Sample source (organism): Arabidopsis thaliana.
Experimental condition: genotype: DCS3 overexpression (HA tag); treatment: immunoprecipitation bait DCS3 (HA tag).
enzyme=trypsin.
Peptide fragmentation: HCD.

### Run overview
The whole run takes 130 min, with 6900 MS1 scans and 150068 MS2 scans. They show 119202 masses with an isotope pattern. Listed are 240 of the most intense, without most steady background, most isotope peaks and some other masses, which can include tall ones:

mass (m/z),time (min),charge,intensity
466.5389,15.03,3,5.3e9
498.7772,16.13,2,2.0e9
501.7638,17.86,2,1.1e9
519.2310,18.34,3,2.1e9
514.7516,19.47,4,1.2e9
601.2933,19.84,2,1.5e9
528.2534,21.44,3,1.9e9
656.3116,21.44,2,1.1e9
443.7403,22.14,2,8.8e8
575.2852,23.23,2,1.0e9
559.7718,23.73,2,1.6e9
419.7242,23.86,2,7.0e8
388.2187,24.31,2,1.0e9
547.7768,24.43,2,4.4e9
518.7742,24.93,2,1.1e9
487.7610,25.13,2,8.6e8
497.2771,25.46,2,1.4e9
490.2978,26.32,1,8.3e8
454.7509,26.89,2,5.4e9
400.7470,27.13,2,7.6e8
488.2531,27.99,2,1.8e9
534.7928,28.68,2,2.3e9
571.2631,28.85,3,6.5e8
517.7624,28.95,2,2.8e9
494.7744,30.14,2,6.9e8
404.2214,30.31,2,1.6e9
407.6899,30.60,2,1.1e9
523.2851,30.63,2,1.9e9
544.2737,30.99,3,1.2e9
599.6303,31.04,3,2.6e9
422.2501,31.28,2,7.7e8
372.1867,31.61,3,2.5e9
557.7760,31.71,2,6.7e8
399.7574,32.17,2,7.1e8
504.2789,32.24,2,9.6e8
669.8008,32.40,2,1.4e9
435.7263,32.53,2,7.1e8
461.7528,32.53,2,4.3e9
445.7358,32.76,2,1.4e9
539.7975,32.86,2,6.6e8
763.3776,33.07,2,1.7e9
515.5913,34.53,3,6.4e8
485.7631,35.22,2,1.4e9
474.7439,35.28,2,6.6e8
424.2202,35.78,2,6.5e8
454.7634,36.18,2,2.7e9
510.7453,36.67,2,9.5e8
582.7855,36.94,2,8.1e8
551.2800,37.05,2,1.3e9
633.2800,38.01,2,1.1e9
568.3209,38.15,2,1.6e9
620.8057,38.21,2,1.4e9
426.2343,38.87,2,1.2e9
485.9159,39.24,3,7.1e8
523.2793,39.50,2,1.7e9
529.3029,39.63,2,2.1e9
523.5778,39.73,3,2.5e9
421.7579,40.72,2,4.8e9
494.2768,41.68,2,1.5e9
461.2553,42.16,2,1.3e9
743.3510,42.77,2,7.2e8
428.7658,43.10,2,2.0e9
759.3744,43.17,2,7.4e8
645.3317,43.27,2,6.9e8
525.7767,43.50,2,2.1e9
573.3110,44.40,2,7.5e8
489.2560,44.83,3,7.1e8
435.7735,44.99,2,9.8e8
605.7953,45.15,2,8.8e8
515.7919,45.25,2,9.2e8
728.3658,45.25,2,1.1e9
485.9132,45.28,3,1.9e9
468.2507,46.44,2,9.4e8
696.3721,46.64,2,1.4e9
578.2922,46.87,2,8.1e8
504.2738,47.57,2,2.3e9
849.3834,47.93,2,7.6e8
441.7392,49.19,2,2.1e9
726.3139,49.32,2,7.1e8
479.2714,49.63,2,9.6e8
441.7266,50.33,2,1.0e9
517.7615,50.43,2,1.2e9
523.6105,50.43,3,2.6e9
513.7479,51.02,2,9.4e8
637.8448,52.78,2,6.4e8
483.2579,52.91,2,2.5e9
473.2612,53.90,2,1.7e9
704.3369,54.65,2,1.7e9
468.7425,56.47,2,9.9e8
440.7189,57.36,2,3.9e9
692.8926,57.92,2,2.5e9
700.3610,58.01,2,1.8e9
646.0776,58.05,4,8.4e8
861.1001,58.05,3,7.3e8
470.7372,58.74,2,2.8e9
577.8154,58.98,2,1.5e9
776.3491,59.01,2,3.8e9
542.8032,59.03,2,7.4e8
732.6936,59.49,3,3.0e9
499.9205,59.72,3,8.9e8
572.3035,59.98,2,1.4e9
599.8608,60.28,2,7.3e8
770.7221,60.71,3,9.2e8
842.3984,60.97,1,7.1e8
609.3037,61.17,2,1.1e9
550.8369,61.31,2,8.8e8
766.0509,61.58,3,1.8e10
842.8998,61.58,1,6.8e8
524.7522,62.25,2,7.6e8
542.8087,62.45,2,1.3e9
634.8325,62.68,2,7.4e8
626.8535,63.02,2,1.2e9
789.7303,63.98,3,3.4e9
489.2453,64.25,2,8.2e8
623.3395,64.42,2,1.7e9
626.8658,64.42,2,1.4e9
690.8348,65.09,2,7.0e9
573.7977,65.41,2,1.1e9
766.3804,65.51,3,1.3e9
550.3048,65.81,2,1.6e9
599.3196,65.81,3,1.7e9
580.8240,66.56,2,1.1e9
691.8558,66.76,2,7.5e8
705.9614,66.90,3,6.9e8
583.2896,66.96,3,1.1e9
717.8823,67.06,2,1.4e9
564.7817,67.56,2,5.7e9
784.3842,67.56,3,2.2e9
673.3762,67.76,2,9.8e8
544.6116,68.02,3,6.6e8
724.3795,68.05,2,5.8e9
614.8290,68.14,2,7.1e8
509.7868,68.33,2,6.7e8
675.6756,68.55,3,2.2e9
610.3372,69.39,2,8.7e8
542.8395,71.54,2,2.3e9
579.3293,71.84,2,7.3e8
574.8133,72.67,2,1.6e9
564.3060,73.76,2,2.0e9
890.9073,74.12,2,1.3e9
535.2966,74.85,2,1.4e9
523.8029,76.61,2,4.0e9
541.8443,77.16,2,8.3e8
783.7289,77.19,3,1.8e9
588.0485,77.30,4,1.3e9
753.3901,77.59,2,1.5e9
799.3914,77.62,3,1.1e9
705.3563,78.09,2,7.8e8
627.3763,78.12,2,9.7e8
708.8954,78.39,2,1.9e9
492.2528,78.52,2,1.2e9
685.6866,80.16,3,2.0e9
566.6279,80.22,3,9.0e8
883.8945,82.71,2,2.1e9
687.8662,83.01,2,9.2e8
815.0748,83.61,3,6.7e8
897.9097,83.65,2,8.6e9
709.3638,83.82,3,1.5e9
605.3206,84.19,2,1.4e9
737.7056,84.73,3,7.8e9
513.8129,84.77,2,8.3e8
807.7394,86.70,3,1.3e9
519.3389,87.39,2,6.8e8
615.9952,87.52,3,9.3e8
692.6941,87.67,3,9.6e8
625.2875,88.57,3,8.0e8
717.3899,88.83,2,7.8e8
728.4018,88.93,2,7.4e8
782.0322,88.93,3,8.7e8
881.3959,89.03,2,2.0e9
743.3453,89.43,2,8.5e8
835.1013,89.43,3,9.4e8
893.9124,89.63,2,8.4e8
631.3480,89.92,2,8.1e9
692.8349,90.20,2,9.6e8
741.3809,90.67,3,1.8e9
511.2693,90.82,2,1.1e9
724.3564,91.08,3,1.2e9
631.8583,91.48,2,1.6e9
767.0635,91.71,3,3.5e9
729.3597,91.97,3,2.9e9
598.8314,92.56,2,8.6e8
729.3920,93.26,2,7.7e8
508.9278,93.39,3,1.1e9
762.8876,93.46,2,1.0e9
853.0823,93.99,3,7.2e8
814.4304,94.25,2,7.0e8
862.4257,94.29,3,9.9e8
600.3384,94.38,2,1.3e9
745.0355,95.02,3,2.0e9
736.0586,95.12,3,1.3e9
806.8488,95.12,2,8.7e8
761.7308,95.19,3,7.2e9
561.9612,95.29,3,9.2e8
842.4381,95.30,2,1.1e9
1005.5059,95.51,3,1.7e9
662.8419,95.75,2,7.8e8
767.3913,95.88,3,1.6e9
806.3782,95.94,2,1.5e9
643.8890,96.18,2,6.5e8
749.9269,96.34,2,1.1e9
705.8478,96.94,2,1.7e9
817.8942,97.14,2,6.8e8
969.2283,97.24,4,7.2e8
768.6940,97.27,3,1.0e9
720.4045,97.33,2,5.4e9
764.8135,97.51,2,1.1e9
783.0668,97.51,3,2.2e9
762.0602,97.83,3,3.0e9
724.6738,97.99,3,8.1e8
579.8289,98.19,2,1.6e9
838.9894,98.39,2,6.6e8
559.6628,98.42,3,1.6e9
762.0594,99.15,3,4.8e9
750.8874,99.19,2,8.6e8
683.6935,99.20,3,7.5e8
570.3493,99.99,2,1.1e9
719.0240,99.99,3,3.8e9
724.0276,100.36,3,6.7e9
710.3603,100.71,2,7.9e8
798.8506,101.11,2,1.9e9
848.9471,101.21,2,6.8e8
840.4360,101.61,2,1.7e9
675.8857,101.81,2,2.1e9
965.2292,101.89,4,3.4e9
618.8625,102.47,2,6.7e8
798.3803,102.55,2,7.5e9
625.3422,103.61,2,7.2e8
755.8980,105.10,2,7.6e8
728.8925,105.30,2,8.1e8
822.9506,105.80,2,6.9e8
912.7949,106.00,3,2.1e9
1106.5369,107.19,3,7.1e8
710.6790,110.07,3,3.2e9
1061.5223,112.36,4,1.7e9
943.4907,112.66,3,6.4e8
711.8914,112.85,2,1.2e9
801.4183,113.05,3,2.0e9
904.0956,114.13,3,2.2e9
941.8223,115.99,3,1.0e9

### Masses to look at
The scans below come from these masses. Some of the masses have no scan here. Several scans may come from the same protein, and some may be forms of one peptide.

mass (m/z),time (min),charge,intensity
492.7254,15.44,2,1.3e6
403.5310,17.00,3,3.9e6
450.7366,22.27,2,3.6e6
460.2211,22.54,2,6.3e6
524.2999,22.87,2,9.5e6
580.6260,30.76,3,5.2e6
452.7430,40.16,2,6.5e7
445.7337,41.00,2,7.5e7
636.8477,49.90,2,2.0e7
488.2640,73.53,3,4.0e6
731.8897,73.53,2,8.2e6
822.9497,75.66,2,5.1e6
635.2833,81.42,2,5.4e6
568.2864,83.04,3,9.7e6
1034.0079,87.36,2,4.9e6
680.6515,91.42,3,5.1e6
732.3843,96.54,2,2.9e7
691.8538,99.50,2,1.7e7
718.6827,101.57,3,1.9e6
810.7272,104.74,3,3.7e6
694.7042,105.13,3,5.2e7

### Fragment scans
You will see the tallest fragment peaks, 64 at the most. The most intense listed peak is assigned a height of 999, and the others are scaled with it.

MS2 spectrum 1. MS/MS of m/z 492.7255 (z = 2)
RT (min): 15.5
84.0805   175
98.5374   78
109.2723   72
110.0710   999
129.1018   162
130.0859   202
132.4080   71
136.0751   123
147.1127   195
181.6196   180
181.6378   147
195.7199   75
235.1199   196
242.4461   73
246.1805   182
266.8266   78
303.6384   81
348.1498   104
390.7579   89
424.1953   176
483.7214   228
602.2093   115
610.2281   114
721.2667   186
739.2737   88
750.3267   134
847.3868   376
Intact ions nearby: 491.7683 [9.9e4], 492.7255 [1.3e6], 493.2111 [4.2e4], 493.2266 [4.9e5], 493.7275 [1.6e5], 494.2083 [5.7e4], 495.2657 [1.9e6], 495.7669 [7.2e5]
Call: HPMEDEVK
How sure: 99%
From: MLP-like protein 28 (MLP28, Q9SSK9)
Fragment matches: imm H (110.0710), y7 (847.3868), p-H2O²⁺ (483.7214), y1-NH3 (130.0859), b2 (235.1199), y1 (147.1127), b6-H2O (721.2667), y2 (246.1805), y7²⁺ (424.1953), imm K-NH3 (84.0805), y1-H2O (129.1018), y6 (750.3267), int(PMEDE) (602.2093), b5 (610.2281), b3-H2O (348.1498), b6 (739.2737)

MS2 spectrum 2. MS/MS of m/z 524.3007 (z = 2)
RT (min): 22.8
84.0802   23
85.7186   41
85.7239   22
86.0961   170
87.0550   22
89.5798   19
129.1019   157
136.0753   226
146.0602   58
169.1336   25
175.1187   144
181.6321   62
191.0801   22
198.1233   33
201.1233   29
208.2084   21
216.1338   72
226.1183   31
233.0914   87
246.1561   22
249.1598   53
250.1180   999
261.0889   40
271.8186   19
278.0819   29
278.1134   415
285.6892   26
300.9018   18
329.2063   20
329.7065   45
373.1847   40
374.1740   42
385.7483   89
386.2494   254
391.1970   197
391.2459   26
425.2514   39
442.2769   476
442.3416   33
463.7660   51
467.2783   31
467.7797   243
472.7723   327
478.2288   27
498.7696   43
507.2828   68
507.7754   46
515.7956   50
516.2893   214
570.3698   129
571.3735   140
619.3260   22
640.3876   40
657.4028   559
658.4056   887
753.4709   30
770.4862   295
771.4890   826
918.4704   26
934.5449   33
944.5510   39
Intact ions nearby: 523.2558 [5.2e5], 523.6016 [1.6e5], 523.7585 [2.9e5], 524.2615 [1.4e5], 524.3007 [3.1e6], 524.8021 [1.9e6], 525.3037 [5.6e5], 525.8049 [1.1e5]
Call: NYLSKPVAR
How sure: 99%
From: Dirigent protein 6 (DIR6, Q9SUQ8) (or a close relative)
Fragment matches: a2 (250.1180), y6 (657.4028), y4 (442.2769), b2 (278.1134), y7 (770.4862), imm Y (136.0753), b3 (391.1970), imm L/I (86.0961), y1 (175.1187), y5 (570.3698), y7²⁺ (385.7483), int(SK) (216.1338), b3-NH3 (374.1740), b3-H2O (373.1847), b2-NH3 (261.0889), y4-NH3 (425.2514), int(SK-H2O) (198.1233), y8²⁺ (467.2783), int(LS) (201.1233), b4 (478.2288), y5²⁺ (285.6892), imm K-NH3 (84.0802), y2 (246.1561), a1 (87.0550), y6²⁺ (329.2063)

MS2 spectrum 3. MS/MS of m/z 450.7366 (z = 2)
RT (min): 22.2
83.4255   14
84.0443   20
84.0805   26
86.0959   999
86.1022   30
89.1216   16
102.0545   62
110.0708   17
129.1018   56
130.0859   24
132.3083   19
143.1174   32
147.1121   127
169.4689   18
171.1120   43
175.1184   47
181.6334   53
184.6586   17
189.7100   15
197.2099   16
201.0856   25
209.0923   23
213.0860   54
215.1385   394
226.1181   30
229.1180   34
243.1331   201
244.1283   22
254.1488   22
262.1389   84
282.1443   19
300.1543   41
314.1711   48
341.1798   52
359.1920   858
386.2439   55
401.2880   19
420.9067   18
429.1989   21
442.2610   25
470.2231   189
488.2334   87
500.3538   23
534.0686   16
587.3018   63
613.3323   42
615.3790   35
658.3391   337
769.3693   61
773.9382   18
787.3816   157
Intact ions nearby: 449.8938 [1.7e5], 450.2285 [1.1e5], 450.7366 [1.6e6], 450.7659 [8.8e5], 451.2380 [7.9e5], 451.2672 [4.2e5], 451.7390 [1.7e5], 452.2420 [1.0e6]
Call: IEAVEPDK
How sure: 99%
From: MLP-like protein 28 (MLP28, Q9SSK9)
Fragment matches: imm L/I (86.0959), y3 (359.1920), a2 (215.1385), y6 (658.3391), b2 (243.1331), y4-H2O (470.2231), y7 (787.3816), y1 (147.1121), y4 (488.2334), y2 (262.1389), y5 (587.3018), imm E (102.0545), y7-H2O (769.3693), y1-H2O (129.1018), int(PD) (213.0860), y3-H2O (341.1798), b3 (314.1711), int(AV) (171.1120), int(EAV) (300.1543), int(VE) (229.1180), int(AV-CO) (143.1174), imm K-NH3 (84.0805), int(EA) (201.0856), y1-NH3 (130.0859), y2-H2O (244.1283), int(EAVE) (429.1989), imm E-H2O (84.0443), int(EAV-H2O) (282.1443)

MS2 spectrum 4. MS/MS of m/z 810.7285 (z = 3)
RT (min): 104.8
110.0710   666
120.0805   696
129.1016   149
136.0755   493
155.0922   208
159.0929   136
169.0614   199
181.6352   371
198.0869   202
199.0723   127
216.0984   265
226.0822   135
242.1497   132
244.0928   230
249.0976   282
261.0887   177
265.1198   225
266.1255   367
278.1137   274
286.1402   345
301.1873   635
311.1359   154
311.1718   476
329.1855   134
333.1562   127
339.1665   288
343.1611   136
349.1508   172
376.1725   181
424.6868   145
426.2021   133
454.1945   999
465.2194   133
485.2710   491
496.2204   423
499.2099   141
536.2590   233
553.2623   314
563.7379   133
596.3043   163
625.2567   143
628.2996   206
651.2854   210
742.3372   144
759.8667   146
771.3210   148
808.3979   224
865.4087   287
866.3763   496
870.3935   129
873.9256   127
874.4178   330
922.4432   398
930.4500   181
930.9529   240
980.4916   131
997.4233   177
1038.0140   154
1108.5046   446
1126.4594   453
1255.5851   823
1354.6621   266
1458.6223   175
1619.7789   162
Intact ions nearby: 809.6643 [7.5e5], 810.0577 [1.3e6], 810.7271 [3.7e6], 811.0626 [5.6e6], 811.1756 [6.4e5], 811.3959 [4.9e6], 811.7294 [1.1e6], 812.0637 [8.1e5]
Call: EGGLDVIQTYVFWNGHEPSPGK
How sure: 90%
From: Beta-galactosidase 1 (BGAL1, Q9SCW1)
Fragment matches: b5-H2O (454.1945), y11 (1255.5851), imm F (120.0805), imm H (110.0710), y3 (301.1873), imm Y (136.0755), y5 (485.2710), y10 (1108.5046), y9 (922.4432), int(GLD) (286.1402), b6-H2O (553.2623), b4-H2O (339.1665), y15-NH3²⁺ (865.4087), y12 (1354.6621), a3 (216.0984), y16²⁺ isotope (930.9529), b3 (244.0928), int(TY) (265.1198), y8 (808.3979), y11²⁺ (628.2996), b2-H2O (169.0614), y16²⁺ (930.4500), y6-H2O (596.3043), y1-H2O (129.1016), imm W (159.0929), int(GGLD) (343.1611), b3-H2O (226.0822), int(IQ) (242.1497), y15²⁺ (873.9256)

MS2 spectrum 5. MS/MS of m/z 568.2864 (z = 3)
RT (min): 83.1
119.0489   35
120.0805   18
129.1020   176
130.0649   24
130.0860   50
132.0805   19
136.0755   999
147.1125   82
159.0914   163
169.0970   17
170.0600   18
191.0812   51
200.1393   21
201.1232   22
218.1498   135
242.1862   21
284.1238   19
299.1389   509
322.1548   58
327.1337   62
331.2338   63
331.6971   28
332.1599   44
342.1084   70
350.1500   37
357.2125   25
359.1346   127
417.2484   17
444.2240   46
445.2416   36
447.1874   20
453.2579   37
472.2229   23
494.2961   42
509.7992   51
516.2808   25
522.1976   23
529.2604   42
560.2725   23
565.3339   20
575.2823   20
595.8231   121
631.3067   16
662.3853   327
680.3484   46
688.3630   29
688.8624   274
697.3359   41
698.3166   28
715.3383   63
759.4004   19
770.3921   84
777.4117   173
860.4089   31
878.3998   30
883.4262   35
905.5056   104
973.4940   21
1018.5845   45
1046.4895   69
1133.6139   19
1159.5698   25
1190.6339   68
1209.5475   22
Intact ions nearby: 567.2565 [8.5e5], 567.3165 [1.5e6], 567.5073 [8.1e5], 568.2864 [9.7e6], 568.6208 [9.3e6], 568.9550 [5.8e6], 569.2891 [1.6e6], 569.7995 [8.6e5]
Call: unidentified

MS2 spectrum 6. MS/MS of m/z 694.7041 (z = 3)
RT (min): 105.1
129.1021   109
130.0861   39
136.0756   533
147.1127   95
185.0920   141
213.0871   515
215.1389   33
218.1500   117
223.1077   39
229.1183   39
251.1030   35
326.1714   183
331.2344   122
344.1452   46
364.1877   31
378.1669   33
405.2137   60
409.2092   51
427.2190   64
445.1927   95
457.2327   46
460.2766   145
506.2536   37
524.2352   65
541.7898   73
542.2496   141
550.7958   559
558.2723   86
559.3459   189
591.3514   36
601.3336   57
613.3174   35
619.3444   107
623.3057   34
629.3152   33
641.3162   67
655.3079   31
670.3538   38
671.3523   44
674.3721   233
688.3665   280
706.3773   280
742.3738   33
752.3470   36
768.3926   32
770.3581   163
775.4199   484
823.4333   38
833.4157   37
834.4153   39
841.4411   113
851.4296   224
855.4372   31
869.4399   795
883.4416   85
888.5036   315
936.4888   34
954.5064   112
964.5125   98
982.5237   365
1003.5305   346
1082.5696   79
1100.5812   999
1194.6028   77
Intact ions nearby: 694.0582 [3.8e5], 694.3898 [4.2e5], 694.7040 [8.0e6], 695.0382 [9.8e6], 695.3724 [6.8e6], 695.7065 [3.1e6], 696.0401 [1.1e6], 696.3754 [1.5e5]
Call: KFETLSYLPDLTDVELAK
How sure: 99%
From: Ribulose bisphosphate carboxylase small subunit 1B, chloroplastic (RBCS-1B, P10796)
Fragment matches: y10 (1100.5812), b7 (869.4399), y10²⁺ (550.7958), imm Y (136.0756), int(PD) (213.0871), y7 (775.4199), b8 (982.5237), y9 (1003.5305), y8 (888.5036), b6-H2O (688.3665), b6 (706.3773), y6 (674.3721), b7-H2O (851.4296), y5 (559.3459), int(LPD) (326.1714), y4 (460.2766), int(PD-CO) (185.0920), int(PDLTD) (542.2496), y3 (331.2344), y2 (218.1500), a7 (841.4411), y1-H2O (129.1021), b5 (619.3444), b8-H2O (964.5125), y1 (147.1127), int(DLTD) (445.1927), y10-H2O (1082.5696), b10 (1194.6028), y10-H2O²⁺ (541.7898), int(PDLTDV) (641.3162), int(PDLT) (427.2190), b3 (405.2137), b5-H2O (601.3336), int(DVE) (344.1452), int(DVEL) (457.2327), y1-NH3 (130.0861), int(DL) (229.1183), int(SY-CO) (223.1077), a5 (591.3514), int(SY) (251.1030), int(FET) (378.1669), int(TL) (215.1389), int(LSY) (364.1877)

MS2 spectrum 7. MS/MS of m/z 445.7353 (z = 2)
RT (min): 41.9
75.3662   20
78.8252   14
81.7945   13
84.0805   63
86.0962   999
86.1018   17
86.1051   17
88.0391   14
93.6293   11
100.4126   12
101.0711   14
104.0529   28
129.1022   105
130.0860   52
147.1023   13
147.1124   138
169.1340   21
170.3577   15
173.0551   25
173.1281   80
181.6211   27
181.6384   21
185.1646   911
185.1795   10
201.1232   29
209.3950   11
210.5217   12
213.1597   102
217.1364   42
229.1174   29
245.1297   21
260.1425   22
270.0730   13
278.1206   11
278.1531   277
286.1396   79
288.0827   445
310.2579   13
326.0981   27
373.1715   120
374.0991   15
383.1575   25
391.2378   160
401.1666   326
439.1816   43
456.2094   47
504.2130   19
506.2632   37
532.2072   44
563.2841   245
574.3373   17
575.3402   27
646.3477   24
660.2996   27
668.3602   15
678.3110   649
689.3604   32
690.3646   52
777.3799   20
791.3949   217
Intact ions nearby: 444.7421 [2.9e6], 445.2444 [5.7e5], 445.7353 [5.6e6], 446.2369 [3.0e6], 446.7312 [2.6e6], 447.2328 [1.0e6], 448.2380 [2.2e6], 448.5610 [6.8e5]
Call: VIDGDLMK
How sure: 99%
From: MLP-like protein 28 (MLP28, Q9SSK9)
Fragment matches: imm L/I (86.0962), a2 (185.1646), y6 (678.3110), int(DGD) (288.0827), int(IDGD) (401.1666), y2 (278.1531), y5 (563.2841), y7 (791.3949), y3 (391.2378), y1 (147.1124), y1-H2O (129.1022), b2 (213.1597), int(IDG) (286.1396), imm K-NH3 (84.0805), y1-NH3 (130.0860), int(LM-CO) (217.1364), y4 (506.2632), int(ID-CO) (201.1232), int(ID) (229.1174), imm M (104.0529), y6-H2O (660.2996), int(DG) (173.0551), y2-H2O (260.1425), int(LM) (245.1297), imm D (88.0391)

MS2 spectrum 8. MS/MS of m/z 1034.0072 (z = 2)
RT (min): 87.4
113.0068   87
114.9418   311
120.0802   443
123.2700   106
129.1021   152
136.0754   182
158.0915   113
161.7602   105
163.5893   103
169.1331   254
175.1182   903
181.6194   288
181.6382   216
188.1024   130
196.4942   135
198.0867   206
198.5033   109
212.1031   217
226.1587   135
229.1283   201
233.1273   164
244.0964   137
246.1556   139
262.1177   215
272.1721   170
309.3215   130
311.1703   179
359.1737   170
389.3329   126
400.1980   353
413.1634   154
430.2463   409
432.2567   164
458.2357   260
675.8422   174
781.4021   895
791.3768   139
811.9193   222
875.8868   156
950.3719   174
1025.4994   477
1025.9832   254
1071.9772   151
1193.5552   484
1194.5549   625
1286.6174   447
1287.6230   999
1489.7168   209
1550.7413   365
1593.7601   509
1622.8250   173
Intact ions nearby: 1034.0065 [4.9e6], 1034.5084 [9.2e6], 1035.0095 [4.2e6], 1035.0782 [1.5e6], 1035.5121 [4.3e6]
Call: FGGPVPYRPAEDMAFSVAR
How sure: 90%
From: Beta-galactosidase 1 (BGAL1, Q9SCW1)
Fragment matches: y1 (175.1182), y7 (781.4021), y11 isotope (1194.5549), y11 (1193.5552), p-NH3²⁺ (1025.4994), b12 (1286.6174), imm F (120.0802), a5 (430.2463), b5 (458.2357), int(GGP) (212.1031), b3 (262.1177), y2-NH3 (229.1283), imm Y (136.0754), int(GGPV) (311.1703), b4 (359.1737), y4 (432.2567), int(PAED) (413.1634), y2 (246.1556), y1-NH3 (158.0915)

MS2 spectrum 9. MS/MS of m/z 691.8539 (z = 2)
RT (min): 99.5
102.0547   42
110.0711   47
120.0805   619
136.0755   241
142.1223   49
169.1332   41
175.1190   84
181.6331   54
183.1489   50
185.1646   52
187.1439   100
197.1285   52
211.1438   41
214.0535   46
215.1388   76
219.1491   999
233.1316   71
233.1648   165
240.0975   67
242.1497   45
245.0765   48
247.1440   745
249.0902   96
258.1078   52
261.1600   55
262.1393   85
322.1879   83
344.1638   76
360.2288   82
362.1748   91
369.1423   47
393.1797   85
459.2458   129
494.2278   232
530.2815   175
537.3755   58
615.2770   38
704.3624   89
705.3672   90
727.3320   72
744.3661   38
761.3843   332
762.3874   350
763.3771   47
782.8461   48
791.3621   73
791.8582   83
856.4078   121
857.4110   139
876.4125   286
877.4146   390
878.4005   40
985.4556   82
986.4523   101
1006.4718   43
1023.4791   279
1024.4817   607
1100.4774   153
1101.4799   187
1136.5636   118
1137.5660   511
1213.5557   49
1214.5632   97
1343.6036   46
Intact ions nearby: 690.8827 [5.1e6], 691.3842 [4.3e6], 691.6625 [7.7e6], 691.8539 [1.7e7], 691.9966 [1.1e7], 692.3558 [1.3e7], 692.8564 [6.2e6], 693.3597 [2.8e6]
Call: FVIFDGPITMDK
How sure: 99%
From: Dirigent protein 6 (DIR6, Q9SUQ8)
Fragment matches: a2 (219.1491), b2 (247.1440), imm F (120.0805), y7 (761.3843), y8 (876.4125), y9 (1023.4791), y4 (494.2278), int(IF-CO) (233.1648), y10 (1136.5636), int(IT-CO) (187.1439), y6 (704.3624), y3 (393.1797), y2 (262.1393), b3 (360.2288), int(IT) (215.1388), int(IF) (261.1600), int(IT-H2O) (197.1285), int(PI-CO) (183.1489), int(PI) (211.1438)

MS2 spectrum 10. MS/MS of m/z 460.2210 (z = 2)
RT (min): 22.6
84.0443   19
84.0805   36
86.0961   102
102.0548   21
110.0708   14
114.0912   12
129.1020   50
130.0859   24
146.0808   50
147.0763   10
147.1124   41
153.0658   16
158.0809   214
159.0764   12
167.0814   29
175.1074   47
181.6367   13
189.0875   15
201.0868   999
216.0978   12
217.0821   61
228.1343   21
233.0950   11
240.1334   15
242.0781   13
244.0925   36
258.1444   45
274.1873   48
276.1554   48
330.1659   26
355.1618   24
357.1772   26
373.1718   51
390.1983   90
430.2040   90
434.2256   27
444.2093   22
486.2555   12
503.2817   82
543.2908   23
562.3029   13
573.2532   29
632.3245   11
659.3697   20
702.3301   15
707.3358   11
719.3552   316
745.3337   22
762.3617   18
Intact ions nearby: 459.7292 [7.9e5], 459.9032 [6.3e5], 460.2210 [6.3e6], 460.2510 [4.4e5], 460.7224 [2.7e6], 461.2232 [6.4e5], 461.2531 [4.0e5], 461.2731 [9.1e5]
Call: EASELENK
How sure: 45%
Competing matches: EASELNEK (40%)
These differ by one swap of neighbours.
From: Lysine-specific demethylase JMJ27 (JMJ27, Q8VYB9), if the peptide is right
Fragment matches, assuming the first: b2 (201.0868), y6 (719.3552), imm L/I (86.0961), y3 (390.1983), y4 (503.2817), int(SE) (217.0821), y3-NH3 (373.1718), y1-H2O (129.1020), y1 (147.1124), imm K-NH3 (84.0805), int(EN) (244.0925), int(LEN) (357.1772), int(SEL) (330.1659), y1-NH3 (130.0859), a1 (102.0548), imm E-H2O (84.0443), y6-NH3 (702.3301), int(SE-CO) (189.0875), y4-NH3 (486.2555), int(EN-CO) (216.0978), int(AS) (159.0764), y5 (632.3245)

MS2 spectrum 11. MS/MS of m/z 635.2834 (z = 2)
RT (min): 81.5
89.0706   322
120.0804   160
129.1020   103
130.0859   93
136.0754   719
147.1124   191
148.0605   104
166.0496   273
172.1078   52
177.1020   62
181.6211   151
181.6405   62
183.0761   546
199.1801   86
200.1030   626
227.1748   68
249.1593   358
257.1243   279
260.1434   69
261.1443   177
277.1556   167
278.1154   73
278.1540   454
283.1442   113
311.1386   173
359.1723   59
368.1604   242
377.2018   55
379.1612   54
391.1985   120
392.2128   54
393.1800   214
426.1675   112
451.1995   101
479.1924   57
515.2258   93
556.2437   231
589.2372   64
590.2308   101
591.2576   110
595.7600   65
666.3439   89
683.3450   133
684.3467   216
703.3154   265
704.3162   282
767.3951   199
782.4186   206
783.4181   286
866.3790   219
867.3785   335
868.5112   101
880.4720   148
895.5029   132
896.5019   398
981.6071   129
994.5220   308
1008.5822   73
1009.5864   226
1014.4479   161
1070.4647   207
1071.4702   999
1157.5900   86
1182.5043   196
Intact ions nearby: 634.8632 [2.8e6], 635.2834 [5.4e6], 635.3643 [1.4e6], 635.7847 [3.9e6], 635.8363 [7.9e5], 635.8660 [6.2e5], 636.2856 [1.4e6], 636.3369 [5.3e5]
Call: AQGFYFYDMK
How sure: 99%
From: Dirigent protein 6 (DIR6, Q9SUQ8) (or a close relative)
Fragment matches: imm Y (136.0754), b2 (200.1030), b2-NH3 (183.0761), y2 (278.1540), b3 (257.1243), y5 (703.3154), int(GFY) (368.1604), y4 (556.2437), y6 (866.3790), y3 (393.1800), y8 (1070.4647), y1 (147.1124), imm F (120.0804), int(FYD) (426.1675), y9-NH3²⁺ (591.2576), y1-H2O (129.1020), int(GFYF) (515.2258), y1-NH3 (130.0859), y2-H2O (260.1434), a2 (172.1078)

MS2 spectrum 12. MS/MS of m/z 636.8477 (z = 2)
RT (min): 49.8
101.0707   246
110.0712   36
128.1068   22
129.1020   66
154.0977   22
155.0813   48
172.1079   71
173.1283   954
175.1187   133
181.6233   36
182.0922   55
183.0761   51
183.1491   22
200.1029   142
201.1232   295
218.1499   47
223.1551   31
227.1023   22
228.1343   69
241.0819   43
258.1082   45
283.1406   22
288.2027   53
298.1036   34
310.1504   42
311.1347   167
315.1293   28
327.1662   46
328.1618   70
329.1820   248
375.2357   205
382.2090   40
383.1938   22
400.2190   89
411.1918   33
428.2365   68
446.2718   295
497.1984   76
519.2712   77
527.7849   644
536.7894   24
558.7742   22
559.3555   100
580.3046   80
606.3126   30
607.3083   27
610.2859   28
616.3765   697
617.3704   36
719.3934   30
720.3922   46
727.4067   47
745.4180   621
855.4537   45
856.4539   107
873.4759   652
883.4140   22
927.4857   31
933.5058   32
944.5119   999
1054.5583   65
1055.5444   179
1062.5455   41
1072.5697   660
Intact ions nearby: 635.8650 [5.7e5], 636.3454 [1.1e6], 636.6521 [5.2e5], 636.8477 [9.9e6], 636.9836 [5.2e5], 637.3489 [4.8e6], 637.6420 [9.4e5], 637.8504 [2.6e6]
Call: TVQAQEGLASLR
How sure: 99%
From: Cell division protein FtsZ homolog 2-1, chloroplastic (FTSZ2-1, O82533)
Fragment matches: y9 (944.5119), a2 (173.1283), y6 (616.3765), y10 (1072.5697), y8 (873.4759), y10-H2O²⁺ (527.7849), y7 (745.4180), b2 (201.1232), y4 (446.2718), b3 (329.1820), imm Q (101.0707), y3 (375.2357), y10-NH3 (1055.5444), int(QA) (200.1029), y1 (175.1187), y8-NH3 (856.4539), y5 (559.3555), b4 (400.2190), int(QA-CO) (172.1079), int(QAQ) (328.1618), int(VQ) (228.1343), y8-H2O²⁺ (428.2365), y10-H2O (1054.5583), y2 (288.2027), y7-H2O (727.4067), int(QE) (258.1082), b4-H2O (382.2090), y9-NH3 (927.4857), int(QEG) (315.1293), y10²⁺ (536.7894), b4-NH3 (383.1938)

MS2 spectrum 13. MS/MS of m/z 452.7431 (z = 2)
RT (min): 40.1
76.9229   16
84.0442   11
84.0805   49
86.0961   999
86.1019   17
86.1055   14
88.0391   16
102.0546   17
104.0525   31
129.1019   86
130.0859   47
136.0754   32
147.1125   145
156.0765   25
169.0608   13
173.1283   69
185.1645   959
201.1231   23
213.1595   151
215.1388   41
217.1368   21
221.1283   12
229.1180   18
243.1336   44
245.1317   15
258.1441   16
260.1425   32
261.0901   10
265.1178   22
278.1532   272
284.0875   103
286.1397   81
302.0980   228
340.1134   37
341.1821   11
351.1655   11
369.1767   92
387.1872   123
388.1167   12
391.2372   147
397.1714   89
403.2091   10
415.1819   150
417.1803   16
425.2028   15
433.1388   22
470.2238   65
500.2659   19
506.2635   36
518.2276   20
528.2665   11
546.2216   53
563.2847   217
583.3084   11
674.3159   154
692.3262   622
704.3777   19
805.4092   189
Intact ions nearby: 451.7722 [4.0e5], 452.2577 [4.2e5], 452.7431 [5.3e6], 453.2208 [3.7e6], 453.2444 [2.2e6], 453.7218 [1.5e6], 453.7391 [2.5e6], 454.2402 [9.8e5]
Call: VIEGDLMK
How sure: 98%
From: MLP-like protein 28 (MLP28, Q9SSK9) (or a close relative)
Fragment matches: imm L/I (86.0961), a2 (185.1645), y6 (692.3262), y2 (278.1532), int(EGD) (302.0980), y5 (563.2847), y7 (805.4092), y6-H2O (674.3159), b2 (213.1595), int(IEGD) (415.1819), y3 (391.2372), y1 (147.1125), int(EGD-H2O) (284.0875), y1-H2O (129.1019), int(GDL) (286.1397), imm K-NH3 (84.0805), y1-NH3 (130.0859), int(IE) (243.1336), int(IE-CO) (215.1388), y4 (506.2635), y2-H2O (260.1425), imm M (104.0525), int(DL-CO) (201.1231), int(LM-CO) (217.1368), int(DL) (229.1180), imm E (102.0546), imm D (88.0391), int(GDLM) (417.1803), int(LM) (245.1317), imm E-H2O (84.0442), y7²⁺ (403.2091)

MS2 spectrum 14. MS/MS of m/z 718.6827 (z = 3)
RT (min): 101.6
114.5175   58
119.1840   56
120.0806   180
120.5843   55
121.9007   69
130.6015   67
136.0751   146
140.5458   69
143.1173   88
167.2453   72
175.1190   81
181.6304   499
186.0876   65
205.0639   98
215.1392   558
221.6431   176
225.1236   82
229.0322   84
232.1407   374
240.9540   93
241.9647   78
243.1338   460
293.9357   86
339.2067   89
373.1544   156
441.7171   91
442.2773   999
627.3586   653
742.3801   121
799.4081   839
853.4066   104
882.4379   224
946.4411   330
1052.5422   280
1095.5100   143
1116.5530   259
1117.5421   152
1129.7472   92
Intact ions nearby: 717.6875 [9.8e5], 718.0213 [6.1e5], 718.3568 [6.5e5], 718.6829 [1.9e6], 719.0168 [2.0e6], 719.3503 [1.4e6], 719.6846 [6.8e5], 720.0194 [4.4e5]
Call: ELIGPAM(+15.99)YFGLM(+15.99)GDGQPIGR
How sure: 99%
From: UDP-arabinopyranose mutase 1 (RGP1, Q9SRT9) (or a close relative)
Fragment matches: y4 (442.2773), y8 (799.4081), y6 (627.3586), a2 (215.1392), b2 (243.1338), y2 (232.1407), y9 (946.4411), y11-CH4SO (1052.5422), y11 (1116.5530), y9-CH4SO (882.4379), imm F (120.0806), y4²⁺ (221.6431), int(GPAM(+15.99)) (373.1544), imm Y (136.0751), b10 (1095.5100), y7 (742.3801), int(M(+15.99)G) (205.0639), b2-H2O (225.1236), y1 (175.1190), int(GQ) (186.0876)

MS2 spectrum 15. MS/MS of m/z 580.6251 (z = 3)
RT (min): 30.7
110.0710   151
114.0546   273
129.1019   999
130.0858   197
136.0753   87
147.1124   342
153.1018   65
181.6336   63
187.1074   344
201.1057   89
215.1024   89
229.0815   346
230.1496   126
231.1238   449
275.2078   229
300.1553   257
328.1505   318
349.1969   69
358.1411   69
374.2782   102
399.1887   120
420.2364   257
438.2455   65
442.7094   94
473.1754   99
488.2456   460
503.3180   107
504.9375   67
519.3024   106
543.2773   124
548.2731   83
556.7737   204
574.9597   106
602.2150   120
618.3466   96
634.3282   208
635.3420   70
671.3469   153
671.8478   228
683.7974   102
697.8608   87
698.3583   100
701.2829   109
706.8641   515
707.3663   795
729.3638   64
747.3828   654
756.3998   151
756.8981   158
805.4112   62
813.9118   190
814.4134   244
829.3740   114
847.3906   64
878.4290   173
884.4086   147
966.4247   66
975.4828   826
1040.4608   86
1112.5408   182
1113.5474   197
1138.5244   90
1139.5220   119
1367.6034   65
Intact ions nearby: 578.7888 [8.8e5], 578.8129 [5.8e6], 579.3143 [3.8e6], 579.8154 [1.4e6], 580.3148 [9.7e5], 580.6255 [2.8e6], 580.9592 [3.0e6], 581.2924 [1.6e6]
Call: (+42.01)-ADVATKHPMEDEVKK
How sure: 99%
From: MLP-like protein 28 (MLP28, Q9SSK9)
Fragment matches: y1-H2O (129.1019), y8 (975.4828), y12²⁺ isotope (707.3663), y6 (747.3828), y12²⁺ (706.8641), y8²⁺ (488.2456), b2 (229.0815), int(DV-CO) (187.1074), y1 (147.1124), b3 (328.1505), b1 (114.0546), a3 (300.1553), y14²⁺ isotope (814.4134), y2 (275.2078), y11²⁺ isotope (671.8478), y9²⁺ (556.7737), y1-NH3 (130.0858), y9 isotope (1113.5474), y14²⁺ (813.9118), y9 (1112.5408), y7 (878.4290), y13²⁺ isotope (756.8981), y11²⁺ (671.3469), y13²⁺ (756.3998), imm H (110.0710), int(TK) (230.1496), int(PMEDE) (602.2150), b4 (399.1887), int(PMEDEV) (701.2829), y4 (503.3180), b12²⁺ (683.7974), y3 (374.2782), y12-NH3²⁺ (698.3583), y5 (618.3466), int(DV) (215.1024), y12-H2O²⁺ (697.8608), int(PME) (358.1411), int(ATKH) (438.2455)

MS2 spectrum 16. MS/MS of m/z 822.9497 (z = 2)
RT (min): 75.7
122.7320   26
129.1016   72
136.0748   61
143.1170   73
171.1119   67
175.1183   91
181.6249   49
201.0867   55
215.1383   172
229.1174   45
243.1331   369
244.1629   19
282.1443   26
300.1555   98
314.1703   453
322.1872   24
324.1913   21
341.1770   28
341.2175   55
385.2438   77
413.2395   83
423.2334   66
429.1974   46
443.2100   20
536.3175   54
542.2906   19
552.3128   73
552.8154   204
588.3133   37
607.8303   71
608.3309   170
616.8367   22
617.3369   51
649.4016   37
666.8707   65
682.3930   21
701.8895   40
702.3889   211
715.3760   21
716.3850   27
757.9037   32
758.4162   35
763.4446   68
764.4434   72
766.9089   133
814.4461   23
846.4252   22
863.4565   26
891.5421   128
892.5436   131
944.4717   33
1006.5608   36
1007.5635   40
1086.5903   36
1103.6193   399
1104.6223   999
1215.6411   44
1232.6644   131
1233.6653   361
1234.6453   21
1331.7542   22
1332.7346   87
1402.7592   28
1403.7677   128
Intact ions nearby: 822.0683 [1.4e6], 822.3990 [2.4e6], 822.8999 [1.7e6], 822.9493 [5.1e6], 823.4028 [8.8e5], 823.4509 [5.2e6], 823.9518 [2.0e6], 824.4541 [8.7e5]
Against scan 3, this peptide measures about 744.43 Da heavier. Recurring here: scan 3's b2 and b3. Moved by the same mass: that scan's y1 to 891.5421 (y7 here), y2 to 1006.5608 (y8 here), y3 to 1103.6193 (y9 here), y4 to 1232.6644 (y10 here), y6 to 1402.7592 (y12 here).
Call: IEAVEPDKNLITFR
How sure: 99%
From: MLP-like protein 28 (MLP28, Q9SSK9)
Fragment matches: b3 (314.1703), y9 (1103.6193), b2 (243.1331), a2 (215.1383), y7 isotope (892.5436), y10 (1232.6644), y7 (891.5421), int(EAV) (300.1555), y1 (175.1183), b4 (413.2395), a4 (385.2438), y9²⁺ (552.3128), int(AV-CO) (143.1170), y10-H2O²⁺ (607.8303), y6 (763.4446), int(AV) (171.1119), y3 (423.2334), int(NLI) (341.2175), int(EA) (201.0867), y4 (536.3175), int(EAVE) (429.1974), int(VE) (229.1174), y10-NH3 (1215.6411), y12²⁺ (701.8895), y8 isotope (1007.5635), y5 (649.4016), y9-NH3 (1086.5903), y8 (1006.5608), y13-NH3²⁺ (757.9037), y12 (1402.7592), int(EAV-H2O) (282.1443), y2 (322.1872), p-NH3²⁺ (814.4461), y10²⁺ (616.8367)

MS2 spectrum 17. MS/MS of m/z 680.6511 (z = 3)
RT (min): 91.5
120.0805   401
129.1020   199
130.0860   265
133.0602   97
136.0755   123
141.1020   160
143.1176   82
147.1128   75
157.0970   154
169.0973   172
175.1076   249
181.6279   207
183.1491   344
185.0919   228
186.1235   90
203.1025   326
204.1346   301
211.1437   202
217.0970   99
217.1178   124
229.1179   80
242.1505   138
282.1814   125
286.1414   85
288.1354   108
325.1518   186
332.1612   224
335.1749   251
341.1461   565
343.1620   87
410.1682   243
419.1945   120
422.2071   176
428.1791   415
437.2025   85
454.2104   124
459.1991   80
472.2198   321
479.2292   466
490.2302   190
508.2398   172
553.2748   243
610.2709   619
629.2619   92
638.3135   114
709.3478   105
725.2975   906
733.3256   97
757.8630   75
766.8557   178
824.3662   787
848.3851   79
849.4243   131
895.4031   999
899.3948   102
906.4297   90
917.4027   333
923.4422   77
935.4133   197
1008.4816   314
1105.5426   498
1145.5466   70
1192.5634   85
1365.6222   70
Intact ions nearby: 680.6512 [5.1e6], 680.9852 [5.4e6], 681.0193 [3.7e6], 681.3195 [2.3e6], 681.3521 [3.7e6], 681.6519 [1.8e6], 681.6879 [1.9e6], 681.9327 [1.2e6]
Call: TTFSAPAGDSPLAVDMGSMGK
How sure: 99%
From: Beta-galactosidase 1 (BGAL1, Q9SCW1)
Fragment matches: y9 (895.4031), y7 (725.2975), y8 (824.3662), y6 (610.2709), int(PAGD) (341.1461), y11 (1105.5426), y5 (479.2292), int(PAGDS) (428.1791), imm F (120.0805), int(PL-CO) (183.1491), b10-H2O (917.4027), b2 (203.1025), y10 (1008.4816), y2 (204.1346), y1-NH3 (130.0860), y3 (335.1749), a2 (175.1076), y11²⁺ (553.2748), b2-H2O (185.0919), b3-H2O (332.1612), int(PL) (211.1437), y1-H2O (129.1020), b10 (935.4133), b5-H2O (490.2302), y16²⁺ (766.8557), y4 (422.2071), int(AP) (169.0973), b5 (508.2398), int(AP-CO) (141.1020), int(PLA) (282.1814), b4-H2O (419.1945), y2-H2O (186.1235), y12 (1192.5634), int(AVD) (286.1414), b4 (437.2025), b9 (848.3851), y1 (147.1128), y16-H2O²⁺ (757.8630), b12 (1145.5466)

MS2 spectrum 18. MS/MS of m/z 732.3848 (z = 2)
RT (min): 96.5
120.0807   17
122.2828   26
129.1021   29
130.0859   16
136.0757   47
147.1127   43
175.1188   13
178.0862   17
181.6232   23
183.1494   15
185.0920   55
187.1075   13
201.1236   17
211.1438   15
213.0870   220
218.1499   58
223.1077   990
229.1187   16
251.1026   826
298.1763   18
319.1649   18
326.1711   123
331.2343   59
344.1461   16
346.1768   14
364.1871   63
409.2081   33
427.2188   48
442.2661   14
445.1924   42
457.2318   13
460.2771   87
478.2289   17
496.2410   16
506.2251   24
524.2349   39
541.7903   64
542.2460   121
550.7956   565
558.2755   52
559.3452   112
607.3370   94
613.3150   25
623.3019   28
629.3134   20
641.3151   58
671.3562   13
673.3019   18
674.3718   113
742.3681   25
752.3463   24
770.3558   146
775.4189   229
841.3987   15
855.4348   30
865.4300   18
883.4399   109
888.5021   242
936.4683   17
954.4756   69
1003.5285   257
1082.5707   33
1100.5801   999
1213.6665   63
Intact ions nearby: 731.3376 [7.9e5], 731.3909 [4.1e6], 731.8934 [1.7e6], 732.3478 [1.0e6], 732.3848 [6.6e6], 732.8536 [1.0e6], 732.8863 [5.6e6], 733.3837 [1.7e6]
Relative to scan 6, this peptide measures about 618.34 Da lighter. Recurring here: scan 6's y4, y5, y6, y7, y8, y9, y10 and y10²⁺. Shifted by that mass: that scan's b7 to 251.1026 (b2 here), b8 to 364.1871 (b3 here).
Call: SYLPDLTDVELAK
How sure: 99%
From: Ribulose bisphosphate carboxylase small subunit 1B, chloroplastic (RBCS-1B, P10796)
Fragment matches: y10 (1100.5801), a2 (223.1077), b2 (251.1026), y10²⁺ (550.7956), y9 (1003.5285), y8 (888.5021), y7 (775.4189), int(PD) (213.0870), int(LPD) (326.1711), int(PDLTD) (542.2460), y6 (674.3718), y5 (559.3452), y11²⁺ (607.3370), y4 (460.2771), y10-H2O²⁺ (541.7903), b3 (364.1871), y11 (1213.6665), y3 (331.2343), int(PDLTDV) (641.3151), y2 (218.1499), int(PD-CO) (185.0920), int(PDLT) (427.2188), imm Y (136.0757), y1 (147.1127), int(DLTD) (445.1924), y10-H2O (1082.5707), y1-H2O (129.1021), y2-NH3 (201.1236), int(DVE) (344.1461), int(DL) (229.1187), y1-NH3 (130.0859), int(LP) (211.1438), int(LP-CO) (183.1494), y4-H2O (442.2661), b3-H2O (346.1768), int(DVEL) (457.2318)

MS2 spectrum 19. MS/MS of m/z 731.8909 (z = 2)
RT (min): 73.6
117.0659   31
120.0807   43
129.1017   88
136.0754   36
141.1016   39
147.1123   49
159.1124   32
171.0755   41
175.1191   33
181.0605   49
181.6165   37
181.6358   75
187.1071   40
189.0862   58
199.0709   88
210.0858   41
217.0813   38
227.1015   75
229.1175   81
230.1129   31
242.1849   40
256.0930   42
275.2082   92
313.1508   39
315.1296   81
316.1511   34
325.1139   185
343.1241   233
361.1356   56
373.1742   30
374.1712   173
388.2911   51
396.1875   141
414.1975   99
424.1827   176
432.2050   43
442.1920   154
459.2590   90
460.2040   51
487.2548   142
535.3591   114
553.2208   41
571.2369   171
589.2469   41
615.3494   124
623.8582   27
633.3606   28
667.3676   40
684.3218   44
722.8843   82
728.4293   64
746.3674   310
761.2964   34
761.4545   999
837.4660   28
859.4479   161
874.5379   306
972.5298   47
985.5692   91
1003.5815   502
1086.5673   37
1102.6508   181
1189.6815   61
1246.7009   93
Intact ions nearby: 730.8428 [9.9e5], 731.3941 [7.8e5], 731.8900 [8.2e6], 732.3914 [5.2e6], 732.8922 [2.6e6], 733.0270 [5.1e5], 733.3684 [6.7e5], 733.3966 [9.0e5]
Call: ESGSVEIPEFLKK
How sure: 99%
From: Cell division protein FtsZ homolog 2-1, chloroplastic (FTSZ2-1, O82533)
Fragment matches: y6 (761.4545), y8 (1003.5815), y7 (874.5379), b4-H2O (343.1241), y9 (1102.6508), int(PEF) (374.1712), b6-H2O (571.2369), b5-H2O (442.1920), int(IPEF) (487.2548), int(PEFLK) (615.3494), y4 (535.3591), y11 (1246.7009), y2 (275.2082), y8-H2O (985.5692), b2-H2O (199.0709), y1-H2O (129.1017), p-H2O²⁺ (722.8843), int(VE) (229.1175), int(PE) (227.1015), y10 (1189.6815), a2 (189.0862), b4 (361.1356), y3 (388.2911), b5 (460.2040), y1 (147.1123), b7-H2O (684.3218), imm F (120.0807), a5 (432.2050), b3-H2O (256.0930), b6 (589.2469), y12²⁺ (667.3676), int(SV) (187.1071), int(LK) (242.1849), b2 (217.0813), int(SVE) (316.1511), int(SV-CO) (159.1124), int(GSVE) (373.1742), y11²⁺ (623.8582)

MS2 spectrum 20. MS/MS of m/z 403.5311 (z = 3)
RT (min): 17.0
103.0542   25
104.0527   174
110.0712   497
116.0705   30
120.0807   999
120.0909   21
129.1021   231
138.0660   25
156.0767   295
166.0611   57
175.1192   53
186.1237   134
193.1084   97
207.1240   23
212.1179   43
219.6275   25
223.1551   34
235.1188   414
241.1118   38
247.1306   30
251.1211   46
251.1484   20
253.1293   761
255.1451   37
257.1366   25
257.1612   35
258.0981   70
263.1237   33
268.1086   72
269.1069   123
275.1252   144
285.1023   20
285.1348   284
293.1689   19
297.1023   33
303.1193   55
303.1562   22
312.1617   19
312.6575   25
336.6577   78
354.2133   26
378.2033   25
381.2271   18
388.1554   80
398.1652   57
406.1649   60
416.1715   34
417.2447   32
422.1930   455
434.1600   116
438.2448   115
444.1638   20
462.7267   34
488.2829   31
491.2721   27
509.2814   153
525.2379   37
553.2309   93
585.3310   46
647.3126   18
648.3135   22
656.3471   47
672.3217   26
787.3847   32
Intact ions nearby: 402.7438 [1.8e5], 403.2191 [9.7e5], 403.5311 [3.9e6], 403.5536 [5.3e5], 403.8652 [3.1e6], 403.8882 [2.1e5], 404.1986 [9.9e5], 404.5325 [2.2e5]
Call: FHHMFAGKPH
How sure: 99%
From: MLP-like protein 28 (MLP28, Q9SSK9) (or a close relative)
Fragment matches: imm F (120.0807), y2 (253.1293), imm H (110.0712), b3 (422.1930), y2-H2O (235.1188), y1 (156.0767), b2 (285.1348), imm M (104.0527), y5 (509.2814), int(HH) (275.1252), int(GK) (186.1237), int(HM) (269.1069), y4 (438.2448), b4 (553.2309), int(HHM) (406.1649), y6 (656.3471), int(HM-CO) (241.1118), a4 (525.2379), y5²⁺ (255.1451), int(AGK) (257.1612), int(HMF) (416.1715), y8²⁺ (462.7267), y7 (787.3847), int(HH-CO) (247.1306), int(AGKP) (354.2133), y1-H2O (138.0660), a2 (257.1366), y4²⁺ (219.6275), y3 (381.2271)

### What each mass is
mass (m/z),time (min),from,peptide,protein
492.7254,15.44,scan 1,HPMEDEVK,MLP28
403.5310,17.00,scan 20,FHHMFAGKPH,MLP28 (or a close relative)
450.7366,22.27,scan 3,IEAVEPDK,MLP28
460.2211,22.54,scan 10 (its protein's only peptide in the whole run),EASELENK (only a guess),"JMJ27, if the peptide is right (rests on one peptide)"
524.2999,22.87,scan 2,NYLSKPVAR,DIR6 (or a close relative)
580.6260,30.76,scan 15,(+42.01)-ADVATKHPMEDEVKK,MLP28
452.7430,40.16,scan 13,VIEGDLMK,MLP28 (or a close relative)
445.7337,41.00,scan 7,VIDGDLMK,MLP28
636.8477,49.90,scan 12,TVQAQEGLASLR,FTSZ2-1
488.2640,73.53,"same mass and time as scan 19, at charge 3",ESGSVEIPEFLKK,FTSZ2-1
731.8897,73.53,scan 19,ESGSVEIPEFLKK,FTSZ2-1
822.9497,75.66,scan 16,IEAVEPDKNLITFR,MLP28
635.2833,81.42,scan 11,AQGFYFYDMK,DIR6 (or a close relative)
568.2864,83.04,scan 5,unlabelled,-
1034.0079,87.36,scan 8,FGGPVPYRPAEDMAFSVAR,BGAL1
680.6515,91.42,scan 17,TTFSAPAGDSPLAVDMGSMGK,BGAL1
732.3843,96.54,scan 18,SYLPDLTDVELAK,RBCS-1B
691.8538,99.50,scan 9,FVIFDGPITMDK,DIR6
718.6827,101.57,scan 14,ELIGPAM(+15.99)YFGLM(+15.99)GDGQPIGR,RGP1 (or a close relative)
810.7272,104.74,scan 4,EGGLDVIQTYVFWNGHEPSPGK,BGAL1
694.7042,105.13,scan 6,KFETLSYLPDLTDVELAK,RBCS-1B

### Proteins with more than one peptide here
- Scans 1, 3, 7, 13, 15, 16 and 20: 7 peptides of MLP-like protein 28 (MLP28, Q9SSK9). These scans cover residues 2-16, 39-48, 92-113 and 268-275 of its 335 residues. 2 of the peptides could also come from a close relative.
- Scans 2, 9 and 11: 3 peptides of Dirigent protein 6 (DIR6, Q9SUQ8). These scans cover residues 79-109 of its 187 residues. 2 of the peptides could also come from a close relative.
- Scans 4, 8 and 17: 3 peptides of Beta-galactosidase 1 (BGAL1, Q9SCW1). These scans cover residues 74-95, 268-286 and 631-651 of its 847 residues.
- Scans 6 and 18: 2 peptides of Ribulose bisphosphate carboxylase small subunit 1B, chloroplastic (RBCS-1B, P10796). These scans cover residues 66-83 of its 181 residues.
- Scans 12 and 19: 2 peptides of Cell division protein FtsZ homolog 2-1, chloroplastic (FTSZ2-1, O82533). These scans cover residues 253-264 and 457-469 of its 478 residues.